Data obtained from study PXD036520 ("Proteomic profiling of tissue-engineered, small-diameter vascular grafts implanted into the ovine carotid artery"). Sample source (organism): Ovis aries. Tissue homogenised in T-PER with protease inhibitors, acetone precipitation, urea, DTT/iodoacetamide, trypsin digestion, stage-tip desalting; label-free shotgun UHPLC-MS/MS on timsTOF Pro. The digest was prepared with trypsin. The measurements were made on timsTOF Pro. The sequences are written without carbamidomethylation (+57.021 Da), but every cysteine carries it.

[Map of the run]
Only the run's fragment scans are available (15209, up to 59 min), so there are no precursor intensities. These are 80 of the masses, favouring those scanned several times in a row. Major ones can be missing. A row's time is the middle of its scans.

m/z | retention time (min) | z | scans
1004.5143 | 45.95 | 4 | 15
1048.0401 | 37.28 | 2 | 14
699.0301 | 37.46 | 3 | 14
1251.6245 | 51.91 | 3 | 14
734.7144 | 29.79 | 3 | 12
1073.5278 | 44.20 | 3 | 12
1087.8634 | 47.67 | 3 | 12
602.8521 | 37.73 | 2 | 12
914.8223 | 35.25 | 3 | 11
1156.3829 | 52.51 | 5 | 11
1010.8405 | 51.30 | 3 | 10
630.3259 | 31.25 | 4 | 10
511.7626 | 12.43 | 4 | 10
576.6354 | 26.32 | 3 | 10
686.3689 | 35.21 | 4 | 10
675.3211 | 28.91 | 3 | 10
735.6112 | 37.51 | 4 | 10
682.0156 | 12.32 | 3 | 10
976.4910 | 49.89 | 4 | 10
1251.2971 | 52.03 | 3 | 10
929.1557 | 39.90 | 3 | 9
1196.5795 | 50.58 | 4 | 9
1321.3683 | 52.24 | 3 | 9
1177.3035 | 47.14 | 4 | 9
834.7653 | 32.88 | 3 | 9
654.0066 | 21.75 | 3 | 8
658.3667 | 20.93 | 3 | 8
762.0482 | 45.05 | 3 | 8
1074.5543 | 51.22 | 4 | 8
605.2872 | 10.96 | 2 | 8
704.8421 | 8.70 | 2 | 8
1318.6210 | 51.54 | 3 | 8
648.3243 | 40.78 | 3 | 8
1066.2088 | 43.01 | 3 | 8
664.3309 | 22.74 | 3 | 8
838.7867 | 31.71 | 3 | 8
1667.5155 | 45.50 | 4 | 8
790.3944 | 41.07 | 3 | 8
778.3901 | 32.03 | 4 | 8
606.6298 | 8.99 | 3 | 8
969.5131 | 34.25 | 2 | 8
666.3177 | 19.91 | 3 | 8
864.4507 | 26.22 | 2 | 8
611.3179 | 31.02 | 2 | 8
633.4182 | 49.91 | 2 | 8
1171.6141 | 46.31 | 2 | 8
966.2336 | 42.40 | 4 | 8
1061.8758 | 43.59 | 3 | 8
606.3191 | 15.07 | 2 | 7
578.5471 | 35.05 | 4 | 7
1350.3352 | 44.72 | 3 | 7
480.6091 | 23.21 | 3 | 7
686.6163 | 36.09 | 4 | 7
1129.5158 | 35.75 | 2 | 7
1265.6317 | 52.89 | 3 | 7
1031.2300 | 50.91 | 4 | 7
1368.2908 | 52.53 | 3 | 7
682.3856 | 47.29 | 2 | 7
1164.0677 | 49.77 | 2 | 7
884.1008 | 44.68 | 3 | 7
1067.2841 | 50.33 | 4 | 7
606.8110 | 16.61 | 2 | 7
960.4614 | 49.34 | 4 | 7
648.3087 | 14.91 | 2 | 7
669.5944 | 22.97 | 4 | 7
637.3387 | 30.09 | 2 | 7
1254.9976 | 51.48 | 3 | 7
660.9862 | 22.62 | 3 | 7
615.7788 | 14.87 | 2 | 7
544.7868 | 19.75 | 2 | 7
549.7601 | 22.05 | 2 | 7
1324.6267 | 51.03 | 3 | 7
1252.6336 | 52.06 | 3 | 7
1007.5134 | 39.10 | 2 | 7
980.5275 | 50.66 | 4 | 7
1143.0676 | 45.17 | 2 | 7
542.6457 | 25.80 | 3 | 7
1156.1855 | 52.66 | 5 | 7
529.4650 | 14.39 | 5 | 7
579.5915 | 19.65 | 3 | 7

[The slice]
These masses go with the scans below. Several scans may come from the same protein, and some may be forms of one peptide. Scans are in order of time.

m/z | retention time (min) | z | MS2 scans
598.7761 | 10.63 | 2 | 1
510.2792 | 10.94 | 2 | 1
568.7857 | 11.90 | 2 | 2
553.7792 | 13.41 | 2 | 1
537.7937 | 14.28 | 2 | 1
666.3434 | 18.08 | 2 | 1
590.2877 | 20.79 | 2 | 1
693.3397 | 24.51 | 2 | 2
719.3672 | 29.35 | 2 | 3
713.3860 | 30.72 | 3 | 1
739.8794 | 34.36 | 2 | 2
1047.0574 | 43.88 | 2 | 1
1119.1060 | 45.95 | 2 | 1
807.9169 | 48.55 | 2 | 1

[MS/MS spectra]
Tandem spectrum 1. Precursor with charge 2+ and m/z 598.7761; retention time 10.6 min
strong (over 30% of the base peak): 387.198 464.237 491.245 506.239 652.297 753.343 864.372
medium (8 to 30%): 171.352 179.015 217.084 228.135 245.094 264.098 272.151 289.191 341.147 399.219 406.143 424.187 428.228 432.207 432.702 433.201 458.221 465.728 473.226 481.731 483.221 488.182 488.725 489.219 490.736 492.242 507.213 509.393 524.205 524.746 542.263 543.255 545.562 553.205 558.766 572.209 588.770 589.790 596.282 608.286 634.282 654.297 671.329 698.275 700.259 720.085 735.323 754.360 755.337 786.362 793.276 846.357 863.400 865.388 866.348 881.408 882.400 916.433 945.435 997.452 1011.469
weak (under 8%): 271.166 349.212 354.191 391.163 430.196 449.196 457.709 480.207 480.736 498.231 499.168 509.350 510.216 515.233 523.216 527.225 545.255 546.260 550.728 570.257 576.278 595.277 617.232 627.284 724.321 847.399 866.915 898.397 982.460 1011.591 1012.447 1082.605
Marked peaks: 349.212 y3, 464.237 y4, 595.277 y5, 652.297 y6, 753.343 y7, 881.408 y8, 490.736 y9^2, 217.084 b2, 545.255 b5, 634.282 y6-H2O, 735.323 y7-H2O, 863.400 y8-H2O, 864.372 y8-NH3, 432.207 y8-H2O^2, 481.731 y9-H2O^2
Shortlist:
  DTVQTGMDTTK - 99%

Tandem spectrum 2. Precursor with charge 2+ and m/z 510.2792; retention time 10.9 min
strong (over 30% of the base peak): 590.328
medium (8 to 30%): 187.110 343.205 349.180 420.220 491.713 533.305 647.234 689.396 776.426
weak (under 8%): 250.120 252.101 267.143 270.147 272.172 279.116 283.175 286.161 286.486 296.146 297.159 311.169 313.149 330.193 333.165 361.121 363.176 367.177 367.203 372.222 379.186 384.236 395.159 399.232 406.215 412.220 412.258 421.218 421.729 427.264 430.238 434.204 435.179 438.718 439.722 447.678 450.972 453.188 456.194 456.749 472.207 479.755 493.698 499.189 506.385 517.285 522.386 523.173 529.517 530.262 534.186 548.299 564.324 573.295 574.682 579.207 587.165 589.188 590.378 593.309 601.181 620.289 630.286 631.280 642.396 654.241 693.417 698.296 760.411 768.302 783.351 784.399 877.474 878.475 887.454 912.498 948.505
Marked peaks: 349.180 y3, 420.220 y4, 533.305 y5, 590.328 y6, 689.396 y7, 776.426 y8, 877.474 y9, 948.505 y10, 573.295 y6-NH3, 430.238 y9-H2O^2, 313.149 b4-H2O, 412.220 b5-H2O
Shortlist:
  AATSVGLASSR - 99%

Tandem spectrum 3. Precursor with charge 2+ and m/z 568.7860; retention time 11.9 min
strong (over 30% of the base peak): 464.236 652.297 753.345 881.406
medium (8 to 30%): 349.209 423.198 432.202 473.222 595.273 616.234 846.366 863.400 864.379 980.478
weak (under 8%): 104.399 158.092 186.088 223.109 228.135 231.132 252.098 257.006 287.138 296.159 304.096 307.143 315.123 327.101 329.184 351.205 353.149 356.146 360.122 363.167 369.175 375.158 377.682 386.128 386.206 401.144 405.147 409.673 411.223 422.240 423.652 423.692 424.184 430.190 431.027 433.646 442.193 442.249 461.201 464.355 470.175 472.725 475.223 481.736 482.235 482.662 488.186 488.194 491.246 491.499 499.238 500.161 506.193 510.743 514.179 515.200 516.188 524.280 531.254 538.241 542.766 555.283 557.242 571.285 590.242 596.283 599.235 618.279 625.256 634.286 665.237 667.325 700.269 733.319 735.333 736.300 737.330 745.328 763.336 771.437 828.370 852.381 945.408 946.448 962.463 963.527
Marked peaks: 349.209 y3, 464.236 y4, 595.273 y5, 652.297 y6, 753.345 y7, 881.406 y8, 980.478 y9, 231.132 y2-NH3, 634.286 y6-H2O, 735.333 y7-H2O, 863.400 y8-H2O, 864.379 y8-NH3, 432.202 y8-H2O^2, 962.463 y9-H2O, 481.736 y9-H2O^2, 524.280 b6-H2O, 228.135 internal-VQ, 287.138 internal-QTG, 304.096 internal-GMD, 329.184 internal-VQT, 386.206 internal-VQTG, 405.147 internal-TGMD
Shortlist:
  GVVQTGMDTTK - 99%

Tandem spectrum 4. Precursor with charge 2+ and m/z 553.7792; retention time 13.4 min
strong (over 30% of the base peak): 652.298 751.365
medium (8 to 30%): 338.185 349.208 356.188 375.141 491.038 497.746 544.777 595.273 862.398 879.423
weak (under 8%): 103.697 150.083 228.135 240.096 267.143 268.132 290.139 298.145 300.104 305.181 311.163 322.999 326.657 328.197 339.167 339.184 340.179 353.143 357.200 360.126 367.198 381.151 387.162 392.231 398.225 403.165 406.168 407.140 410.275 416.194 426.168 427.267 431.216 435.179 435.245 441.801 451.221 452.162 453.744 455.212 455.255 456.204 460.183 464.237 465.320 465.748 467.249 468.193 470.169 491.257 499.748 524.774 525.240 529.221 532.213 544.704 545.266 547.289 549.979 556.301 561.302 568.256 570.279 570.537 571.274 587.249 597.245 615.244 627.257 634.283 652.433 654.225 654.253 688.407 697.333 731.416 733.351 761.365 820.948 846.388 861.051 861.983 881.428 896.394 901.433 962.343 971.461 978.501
Marked peaks: 349.208 y3, 464.237 y4, 595.273 y5, 298.145 y5^2, 652.298 y6, 326.657 y6^2, 751.365 y7, 879.423 y8, 978.501 y9, 228.135 b3, 356.188 b4, 455.255 b5, 634.283 y6-H2O, 733.351 y7-H2O, 862.398 y8-NH3, 431.216 y8-H2O^2, 338.185 b4-H2O, 339.167 b4-NH3, 328.197 a4, 427.267 a5, 544.777 p-H2O^2, 545.266 p-NH3^2, 403.165 internal-VGMD, 416.194 internal-QVGM
Shortlist:
  GAVQVGMDTTK - 99%

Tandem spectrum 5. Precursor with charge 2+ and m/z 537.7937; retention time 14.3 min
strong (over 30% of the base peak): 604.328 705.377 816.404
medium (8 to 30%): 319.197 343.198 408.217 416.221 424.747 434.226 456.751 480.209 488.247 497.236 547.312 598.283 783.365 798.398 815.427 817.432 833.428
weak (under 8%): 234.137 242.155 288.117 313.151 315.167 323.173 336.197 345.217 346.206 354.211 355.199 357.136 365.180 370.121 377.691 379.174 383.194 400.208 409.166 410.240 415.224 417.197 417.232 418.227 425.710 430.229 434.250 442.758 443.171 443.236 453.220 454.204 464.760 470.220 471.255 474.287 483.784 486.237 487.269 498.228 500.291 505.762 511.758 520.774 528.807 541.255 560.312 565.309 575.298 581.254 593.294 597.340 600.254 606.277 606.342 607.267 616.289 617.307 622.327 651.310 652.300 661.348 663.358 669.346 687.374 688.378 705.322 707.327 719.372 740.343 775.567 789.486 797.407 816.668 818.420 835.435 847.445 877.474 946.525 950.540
Marked peaks: 319.197 y3, 434.226 y4, 547.312 y5, 604.328 y6, 705.377 y7, 833.428 y8, 946.525 y9, 471.255 b5, 416.221 y4-H2O, 417.197 y4-NH3, 687.374 y7-H2O, 815.427 y8-H2O, 816.404 y8-NH3, 408.217 y8-H2O^2, 464.760 y9-H2O^2, 288.117 internal-DTA, 343.198 internal-LQT
Shortlist:
  GALQTGIDTAK - 99%

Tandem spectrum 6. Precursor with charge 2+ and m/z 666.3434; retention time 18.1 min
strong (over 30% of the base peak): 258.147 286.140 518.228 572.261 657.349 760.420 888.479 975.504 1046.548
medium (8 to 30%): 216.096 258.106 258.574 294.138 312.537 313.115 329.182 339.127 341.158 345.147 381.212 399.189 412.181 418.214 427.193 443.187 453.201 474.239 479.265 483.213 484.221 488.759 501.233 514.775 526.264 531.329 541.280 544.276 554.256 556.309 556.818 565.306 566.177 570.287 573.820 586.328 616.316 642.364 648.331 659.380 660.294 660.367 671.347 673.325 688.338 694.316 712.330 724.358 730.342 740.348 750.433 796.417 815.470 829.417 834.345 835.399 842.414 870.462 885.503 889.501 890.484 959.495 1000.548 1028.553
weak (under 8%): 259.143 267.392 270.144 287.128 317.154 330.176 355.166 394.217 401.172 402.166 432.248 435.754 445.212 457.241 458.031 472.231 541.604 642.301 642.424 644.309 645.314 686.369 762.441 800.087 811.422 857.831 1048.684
Marked peaks: 432.248 y4, 659.380 y7, 760.420 y8, 888.479 y10, 975.504 y11, 1046.548 y12, 286.140 b3, 501.233 b6, 572.261 b7, 673.325 b8, 730.342 b9, 870.462 y10-H2O, 1028.553 y12-H2O, 514.775 y12-H2O^2, 483.213 b6-H2O, 554.256 b7-H2O, 712.330 b9-H2O, 258.147 a3, 544.276 a7, 657.349 p-H2O^2, 216.096 internal-ASG, 329.182 internal-AVAS
Shortlist:
  DAVASGATGAVDVAK - 99%

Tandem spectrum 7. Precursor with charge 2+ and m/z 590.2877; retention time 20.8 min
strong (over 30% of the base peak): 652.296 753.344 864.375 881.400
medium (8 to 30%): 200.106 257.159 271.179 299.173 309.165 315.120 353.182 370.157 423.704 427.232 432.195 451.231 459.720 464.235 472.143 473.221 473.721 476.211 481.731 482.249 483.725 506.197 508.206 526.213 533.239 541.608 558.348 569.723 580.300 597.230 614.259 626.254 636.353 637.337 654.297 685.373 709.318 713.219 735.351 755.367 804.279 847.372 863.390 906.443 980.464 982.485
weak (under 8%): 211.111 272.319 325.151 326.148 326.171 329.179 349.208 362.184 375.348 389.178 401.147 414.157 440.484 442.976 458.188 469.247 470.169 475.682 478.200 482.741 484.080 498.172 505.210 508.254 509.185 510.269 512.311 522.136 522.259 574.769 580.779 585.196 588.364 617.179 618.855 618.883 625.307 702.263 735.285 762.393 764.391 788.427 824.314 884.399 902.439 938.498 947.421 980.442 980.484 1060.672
Compared with scan 3, the neutral mass is about 43.00 Da heavier. Recurring here: that scan's y3, y4, y6, y7, y8 and y9.
Marked peaks: 349.208 y3, 464.235 y4, 652.296 y6, 753.344 y7, 881.400 y8, 980.464 y9, 200.106 b2, 299.173 b3, 427.232 b4, 863.390 y8-H2O, 864.375 y8-NH3, 432.195 y8-H2O^2, 481.731 y9-H2O^2, 510.269 b5-H2O, 271.179 a3, 329.179 internal-VQT
Shortlist:
  (+43.01)-GVVQTGMDTTK - 85%

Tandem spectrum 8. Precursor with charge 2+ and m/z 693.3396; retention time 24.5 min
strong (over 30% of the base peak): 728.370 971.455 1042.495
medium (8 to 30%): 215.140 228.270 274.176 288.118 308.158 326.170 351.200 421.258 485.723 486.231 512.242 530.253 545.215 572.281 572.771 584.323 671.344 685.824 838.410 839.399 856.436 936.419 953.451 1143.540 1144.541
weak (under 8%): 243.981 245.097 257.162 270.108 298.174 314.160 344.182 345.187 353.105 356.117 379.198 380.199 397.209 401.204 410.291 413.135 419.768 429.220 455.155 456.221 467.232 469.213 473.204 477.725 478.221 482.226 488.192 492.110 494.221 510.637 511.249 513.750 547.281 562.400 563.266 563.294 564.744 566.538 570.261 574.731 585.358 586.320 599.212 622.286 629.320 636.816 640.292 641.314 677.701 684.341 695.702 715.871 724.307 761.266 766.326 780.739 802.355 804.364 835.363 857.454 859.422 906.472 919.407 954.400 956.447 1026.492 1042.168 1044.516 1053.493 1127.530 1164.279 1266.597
Marked peaks: 421.258 y3, 584.323 y4, 671.344 y5, 728.370 y6, 856.436 y7, 971.455 y8, 486.231 y8^2, 1042.495 y9, 1143.540 y10, 572.281 y10^2, 344.182 b3, 530.253 b5, 802.355 b8, 257.162 y2-NH3, 838.410 y7-H2O, 839.399 y7-NH3, 953.451 y8-H2O, 477.725 y8-NH3^2, 563.266 y10-H2O^2, 326.170 b3-H2O, 397.209 b4-H2O, 512.242 b5-H2O, 640.292 b6-H2O, 215.140 a2, 684.341 p-H2O^2, 270.108 internal-TAD-H2O, 288.118 internal-TAD, 401.204 internal-ITAD, 1144.541 y10+i
Shortlist:
  EITADQGSYFVR - 99%

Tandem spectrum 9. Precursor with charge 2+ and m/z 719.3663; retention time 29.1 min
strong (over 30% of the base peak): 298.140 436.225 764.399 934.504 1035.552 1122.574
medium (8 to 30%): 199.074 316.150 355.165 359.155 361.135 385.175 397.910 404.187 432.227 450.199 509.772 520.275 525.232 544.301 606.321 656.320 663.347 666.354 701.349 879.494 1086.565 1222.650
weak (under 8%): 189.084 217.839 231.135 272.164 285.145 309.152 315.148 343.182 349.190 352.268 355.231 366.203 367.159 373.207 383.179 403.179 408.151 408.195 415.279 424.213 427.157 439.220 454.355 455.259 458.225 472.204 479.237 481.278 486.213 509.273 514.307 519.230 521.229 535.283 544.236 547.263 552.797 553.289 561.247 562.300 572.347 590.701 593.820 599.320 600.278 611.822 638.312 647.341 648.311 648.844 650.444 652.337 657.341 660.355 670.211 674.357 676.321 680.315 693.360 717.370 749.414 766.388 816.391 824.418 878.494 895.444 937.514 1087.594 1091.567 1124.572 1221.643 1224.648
Marked peaks: 349.190 y3, 436.225 y4, 535.283 y5, 606.321 y6, 663.347 y7, 764.399 y8, 934.504 y10, 1035.552 y11, 1122.574 y12, 1221.643 y13, 316.150 b3, 403.179 b4, 561.247 b6, 509.273 y11-H2O^2, 509.772 y11-NH3^2, 552.797 y12-H2O^2, 553.289 y12-NH3^2, 199.074 b2-H2O, 298.140 b3-H2O, 385.175 b4-H2O, 486.213 b5-H2O, 656.320 b7-H2O, 189.084 a2, 373.207 internal-TGLT, 1222.650 y13+i
Shortlist:
  DTVSTGLTGAVSMAK - 99%

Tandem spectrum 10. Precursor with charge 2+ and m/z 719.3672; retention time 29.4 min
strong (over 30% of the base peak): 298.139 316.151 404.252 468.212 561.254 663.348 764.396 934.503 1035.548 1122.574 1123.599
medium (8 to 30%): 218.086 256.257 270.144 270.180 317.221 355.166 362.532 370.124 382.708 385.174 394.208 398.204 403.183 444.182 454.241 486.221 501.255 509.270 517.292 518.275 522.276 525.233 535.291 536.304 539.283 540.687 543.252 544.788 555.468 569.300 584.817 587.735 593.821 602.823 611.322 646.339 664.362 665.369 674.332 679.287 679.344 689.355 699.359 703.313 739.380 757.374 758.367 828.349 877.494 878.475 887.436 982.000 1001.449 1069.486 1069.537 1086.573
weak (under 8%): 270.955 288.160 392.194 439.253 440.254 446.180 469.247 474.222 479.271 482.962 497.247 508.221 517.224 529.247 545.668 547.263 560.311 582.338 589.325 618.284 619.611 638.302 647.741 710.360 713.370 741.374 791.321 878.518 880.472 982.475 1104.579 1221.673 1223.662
Marked peaks: 317.221 y3, 404.252 y4, 535.291 y5, 663.348 y7, 764.396 y8, 382.708 y8^2, 877.494 y9, 439.253 y9^2, 934.503 y10, 1035.548 y11, 518.275 y11^2, 1122.574 y12, 1221.673 y13, 611.322 y13^2, 316.151 b3, 403.183 b4, 561.254 b6, 674.332 b7, 509.270 y11-H2O^2, 1104.579 y12-H2O, 602.823 y13-NH3^2, 298.139 b3-H2O, 385.174 b4-H2O, 486.221 b5-H2O, 757.374 b8-H2O, 288.160 a3, 646.339 a7, 710.360 p-H2O^2
Shortlist:
  DTVSTGLTGAMSVAK - 98%

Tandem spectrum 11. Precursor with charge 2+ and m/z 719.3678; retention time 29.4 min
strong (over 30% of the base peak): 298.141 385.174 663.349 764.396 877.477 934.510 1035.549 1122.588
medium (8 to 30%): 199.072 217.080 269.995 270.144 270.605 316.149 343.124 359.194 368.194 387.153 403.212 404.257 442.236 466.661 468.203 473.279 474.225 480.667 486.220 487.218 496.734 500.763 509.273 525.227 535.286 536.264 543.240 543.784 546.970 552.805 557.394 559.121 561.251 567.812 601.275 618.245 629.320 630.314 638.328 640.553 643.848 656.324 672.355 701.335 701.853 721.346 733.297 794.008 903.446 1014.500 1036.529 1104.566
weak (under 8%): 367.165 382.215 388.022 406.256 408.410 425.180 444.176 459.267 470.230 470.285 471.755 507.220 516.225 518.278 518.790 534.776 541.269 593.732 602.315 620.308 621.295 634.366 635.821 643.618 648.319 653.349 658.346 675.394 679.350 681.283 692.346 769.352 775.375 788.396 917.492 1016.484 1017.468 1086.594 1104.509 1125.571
The same precursor as scan 10 and at about the same time. Recurring here: that scan's y5, y7, y8, y9, y10, y11, y11^2 and y12.
Marked peaks: 404.257 y4, 535.286 y5, 663.349 y7, 764.396 y8, 877.477 y9, 934.510 y10, 1035.549 y11, 518.278 y11^2, 1122.588 y12, 217.080 b2, 316.149 b3, 561.251 b6, 775.375 b8, 903.446 b10, 917.492 y10-NH3, 509.273 y11-H2O^2, 1104.566 y12-H2O, 602.315 y13-H2O^2, 653.349 y14-NH3^2, 199.072 b2-H2O, 298.141 b3-H2O, 385.174 b4-H2O, 486.220 b5-H2O, 543.240 b6-H2O, 656.324 b7-H2O, 1016.484 b11-H2O, 359.194 internal-STGL
Shortlist:
  DTVSTGLTGAMSVAK - 90%
  DTVSTGLTGAVSMAK - 10%

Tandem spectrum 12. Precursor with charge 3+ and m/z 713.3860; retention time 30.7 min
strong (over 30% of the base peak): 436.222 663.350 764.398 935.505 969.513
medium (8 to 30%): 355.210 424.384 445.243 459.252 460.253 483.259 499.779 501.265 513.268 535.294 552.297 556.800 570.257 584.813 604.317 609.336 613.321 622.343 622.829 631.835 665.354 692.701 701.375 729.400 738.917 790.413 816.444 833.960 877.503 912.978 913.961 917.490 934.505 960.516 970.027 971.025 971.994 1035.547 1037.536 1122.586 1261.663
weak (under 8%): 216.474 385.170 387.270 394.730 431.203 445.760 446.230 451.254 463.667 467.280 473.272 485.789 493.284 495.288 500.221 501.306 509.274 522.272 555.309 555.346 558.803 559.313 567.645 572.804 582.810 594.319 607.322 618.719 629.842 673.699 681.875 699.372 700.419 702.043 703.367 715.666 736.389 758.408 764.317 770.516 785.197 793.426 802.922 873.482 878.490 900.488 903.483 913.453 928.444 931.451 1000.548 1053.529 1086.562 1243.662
Relative to scan 9, this peptide measures about 700.42 Da heavier. Shared peaks include scan 9's y4, y5, y7, y8, y10, y11 and y12. Shifted by that mass: scan 9's b6 to 1261.663 (b13 here).
Marked peaks: 436.222 y4, 535.294 y5, 663.350 y7, 764.398 y8, 934.505 y10, 1035.547 y11, 1122.586 y12, 912.978 y19^2, 969.513 y20^2, 816.444 b8, 917.490 b9, 459.252 b9^2, 552.297 b11^2, 1261.663 b13, 509.274 y11-H2O^2, 960.516 y20-H2O^2, 555.309 b6-H2O, 499.779 b10-H2O^2, 1086.562 b11-NH3, 594.319 b12-NH3^2, 1243.662 b13-H2O, 622.829 b13-NH3^2, 729.400 b15-H2O^2, 758.408 b16-NH3^2, 793.426 b17-H2O^2
Shortlist:
  TVLTGTKDTVSTGLTGAVSMAK - 95%
  TVLTGTKDTVSTGLTGAMSVAK - 5%

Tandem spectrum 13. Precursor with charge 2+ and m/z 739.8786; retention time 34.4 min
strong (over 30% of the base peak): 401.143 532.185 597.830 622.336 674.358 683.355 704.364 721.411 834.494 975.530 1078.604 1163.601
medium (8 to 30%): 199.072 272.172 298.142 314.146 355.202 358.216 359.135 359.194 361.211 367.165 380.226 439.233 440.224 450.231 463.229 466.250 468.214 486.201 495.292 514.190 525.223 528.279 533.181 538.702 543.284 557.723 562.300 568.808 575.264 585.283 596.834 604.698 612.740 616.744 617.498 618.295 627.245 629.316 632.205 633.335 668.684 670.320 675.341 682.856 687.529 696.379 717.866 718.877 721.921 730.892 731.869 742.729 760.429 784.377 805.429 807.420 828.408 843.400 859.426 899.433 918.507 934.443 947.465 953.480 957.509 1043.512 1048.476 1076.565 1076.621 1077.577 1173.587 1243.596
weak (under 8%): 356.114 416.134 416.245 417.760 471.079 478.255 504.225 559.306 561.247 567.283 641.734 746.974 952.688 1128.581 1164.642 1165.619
Marked peaks: 463.229 y4, 562.300 y5, 633.335 y6, 704.364 y7, 805.429 y8, 918.507 y9, 975.530 y10, 1076.565 y11, 1163.601 y12, 504.225 b5, 561.247 b6, 957.509 y10-H2O, 199.072 b2-H2O, 298.142 b3-H2O, 828.408 b9-H2O, 899.433 b10-H2O, 1243.596 b13-H2O, 1077.577 y11+i
Shortlist:
  DTVSTGLTAAVNMAK - 99%

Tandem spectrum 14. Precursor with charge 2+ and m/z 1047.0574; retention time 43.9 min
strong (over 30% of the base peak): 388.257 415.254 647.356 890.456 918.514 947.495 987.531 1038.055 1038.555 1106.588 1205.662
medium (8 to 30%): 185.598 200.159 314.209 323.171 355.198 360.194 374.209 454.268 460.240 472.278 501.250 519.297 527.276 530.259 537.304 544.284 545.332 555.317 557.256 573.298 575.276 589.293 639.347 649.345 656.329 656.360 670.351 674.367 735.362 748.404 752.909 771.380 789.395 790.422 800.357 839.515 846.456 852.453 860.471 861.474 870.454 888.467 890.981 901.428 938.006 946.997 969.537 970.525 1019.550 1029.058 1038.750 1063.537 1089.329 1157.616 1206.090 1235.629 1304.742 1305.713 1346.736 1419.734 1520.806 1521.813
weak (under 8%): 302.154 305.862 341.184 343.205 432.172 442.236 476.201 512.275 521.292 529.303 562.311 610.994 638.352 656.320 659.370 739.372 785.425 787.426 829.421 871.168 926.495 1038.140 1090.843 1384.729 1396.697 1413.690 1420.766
Marked peaks: 388.257 y4, 519.297 y5, 647.356 y7, 748.404 y8, 861.474 y9, 918.514 y10, 1019.550 y11, 1106.588 y12, 1205.662 y13, 1304.742 y14, 1419.734 y15, 1520.806 y16, 890.456 y19^2, 946.997 y20^2, 314.209 b3, 415.254 b4, 472.278 b5, 674.367 b7, 789.395 b8, 888.467 b9, 987.531 b10, 573.298 y6-NH3, 938.006 y20-H2O^2, 454.268 b5-H2O, 555.317 b6-H2O, 656.360 b7-H2O, 771.380 b8-H2O, 870.454 b9-H2O, 969.537 b10-H2O, 1157.616 b12-H2O, 860.471 a9, 1038.055 p-H2O^2, 1038.555 p-NH3^2, 302.154 internal-MGI, 947.495 y20^2+i, 1521.813 y16+i
Shortlist:
  TVLTGTTDVVSTGLTGAMGIAK - 99%

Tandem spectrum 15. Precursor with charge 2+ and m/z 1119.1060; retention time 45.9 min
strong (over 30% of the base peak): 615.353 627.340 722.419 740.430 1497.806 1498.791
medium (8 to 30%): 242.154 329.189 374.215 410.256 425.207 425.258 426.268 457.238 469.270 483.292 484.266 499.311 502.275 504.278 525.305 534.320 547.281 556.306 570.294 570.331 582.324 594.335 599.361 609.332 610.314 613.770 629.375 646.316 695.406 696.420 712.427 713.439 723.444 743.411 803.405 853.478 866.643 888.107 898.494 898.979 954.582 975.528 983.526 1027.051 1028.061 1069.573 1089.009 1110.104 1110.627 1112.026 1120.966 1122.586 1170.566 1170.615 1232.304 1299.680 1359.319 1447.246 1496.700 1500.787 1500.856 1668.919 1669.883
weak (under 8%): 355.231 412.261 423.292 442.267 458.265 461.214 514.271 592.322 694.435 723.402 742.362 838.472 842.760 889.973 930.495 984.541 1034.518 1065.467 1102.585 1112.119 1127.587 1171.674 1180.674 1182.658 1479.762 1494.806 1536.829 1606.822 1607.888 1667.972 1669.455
Marked peaks: 374.215 y3, 502.275 y4, 615.353 y5, 743.411 y6, 1170.615 y9, 1299.680 y10, 1497.806 y12, 983.526 y17^2, 1027.051 y18^2, 442.267 b5, 570.331 b6, 627.340 b7, 740.430 b8, 1180.674 b12, 1494.806 b14, 484.266 y4-H2O, 1479.762 y12-H2O, 889.973 y15-NH3^2, 609.332 b7-H2O, 610.314 b7-NH3, 722.419 b8-H2O, 723.402 b8-NH3, 1110.104 p-H2O^2
Shortlist:
  LASGLQGLPTELQWQLQQAR - 99%

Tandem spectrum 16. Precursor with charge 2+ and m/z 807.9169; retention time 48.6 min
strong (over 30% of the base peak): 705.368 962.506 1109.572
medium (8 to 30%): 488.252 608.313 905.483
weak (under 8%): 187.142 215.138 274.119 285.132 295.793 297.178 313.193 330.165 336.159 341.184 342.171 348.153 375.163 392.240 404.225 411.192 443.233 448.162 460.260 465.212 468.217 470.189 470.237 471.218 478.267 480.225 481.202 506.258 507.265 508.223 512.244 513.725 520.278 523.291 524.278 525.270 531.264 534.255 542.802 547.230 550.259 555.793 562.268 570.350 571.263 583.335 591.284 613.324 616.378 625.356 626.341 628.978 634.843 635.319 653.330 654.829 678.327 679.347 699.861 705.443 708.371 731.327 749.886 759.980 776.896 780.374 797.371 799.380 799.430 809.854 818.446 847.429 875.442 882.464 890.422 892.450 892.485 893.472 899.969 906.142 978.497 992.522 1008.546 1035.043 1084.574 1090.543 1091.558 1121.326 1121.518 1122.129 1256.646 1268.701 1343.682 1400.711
Marked peaks: 404.225 y4, 608.313 y6, 705.368 y7, 818.446 y8, 905.483 y9, 962.506 y10, 1109.572 y11, 1256.646 y12, 1343.682 y13, 1400.711 y14, 215.138 b2, 506.258 b5, 653.330 b6, 797.371 b8, 591.284 y6-NH3, 1091.558 y11-H2O, 341.184 b4-H2O, 488.252 b5-H2O, 635.319 b6-H2O, 892.450 b9-H2O, 187.142 a2, 478.267 a5
Shortlist:
  TLGSFFGSLPGFSAAR - 99%

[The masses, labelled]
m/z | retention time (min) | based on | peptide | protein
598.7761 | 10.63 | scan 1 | DTVQTGMDTTK | Perilipin-4 (A0A836AG26)
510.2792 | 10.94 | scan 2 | AATSVGLASSR | Perilipin-4 (A0A836AG26)
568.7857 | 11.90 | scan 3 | GVVQTGMDTTK | Perilipin-4 (A0A836AG26)
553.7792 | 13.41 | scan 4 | GAVQVGMDTTK | Perilipin-4 (A0A836AG26)
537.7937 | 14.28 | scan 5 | GALQTGIDTAK | Perilipin-4 (A0A836AG26)
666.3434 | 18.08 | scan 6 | DAVASGATGAVDVAK | Perilipin-4 (A0A836AG26)
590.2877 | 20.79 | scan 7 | (+43.01)-GVVQTGMDTTK | Perilipin-4 (A0A836AG26)
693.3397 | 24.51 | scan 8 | EITADQGSYFVR | Perilipin-4 (A0A836AG26)
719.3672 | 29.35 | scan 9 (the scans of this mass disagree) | DTVSTGLTGAVSMAK | Perilipin-4 (A0A836AG26)
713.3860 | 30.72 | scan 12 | TVLTGTKDTVSTGLTGAVSMAK | Perilipin-4 (A0A836AG26)
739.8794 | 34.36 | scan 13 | DTVSTGLTAAVNMAK | Perilipin-4 (A0A836AG26)
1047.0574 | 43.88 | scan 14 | TVLTGTTDVVSTGLTGAMGIAK | Perilipin-4 (A0A836AG26)
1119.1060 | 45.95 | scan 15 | LASGLQGLPTELQWQLQQAR | Perilipin-4 (A0A836AG26)
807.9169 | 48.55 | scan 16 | TLGSFFGSLPGFSAAR | Perilipin-4 (A0A836AG26)

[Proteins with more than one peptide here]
- Scans 1, 2, 3, 4, 5, 6, 7, 8, 9, 10, 11, 12, 13, 14, 15 and 16: 14 peptides of Perilipin-4 (JEQ12_016458, A0A836AG26). These scans cover residues 17-32, 137-162, 196-217, 229-250, 269-283, 401-426, 482-492, 878-888, 962-972, 1061-1072 and 1159-1178 of its 1245 residues.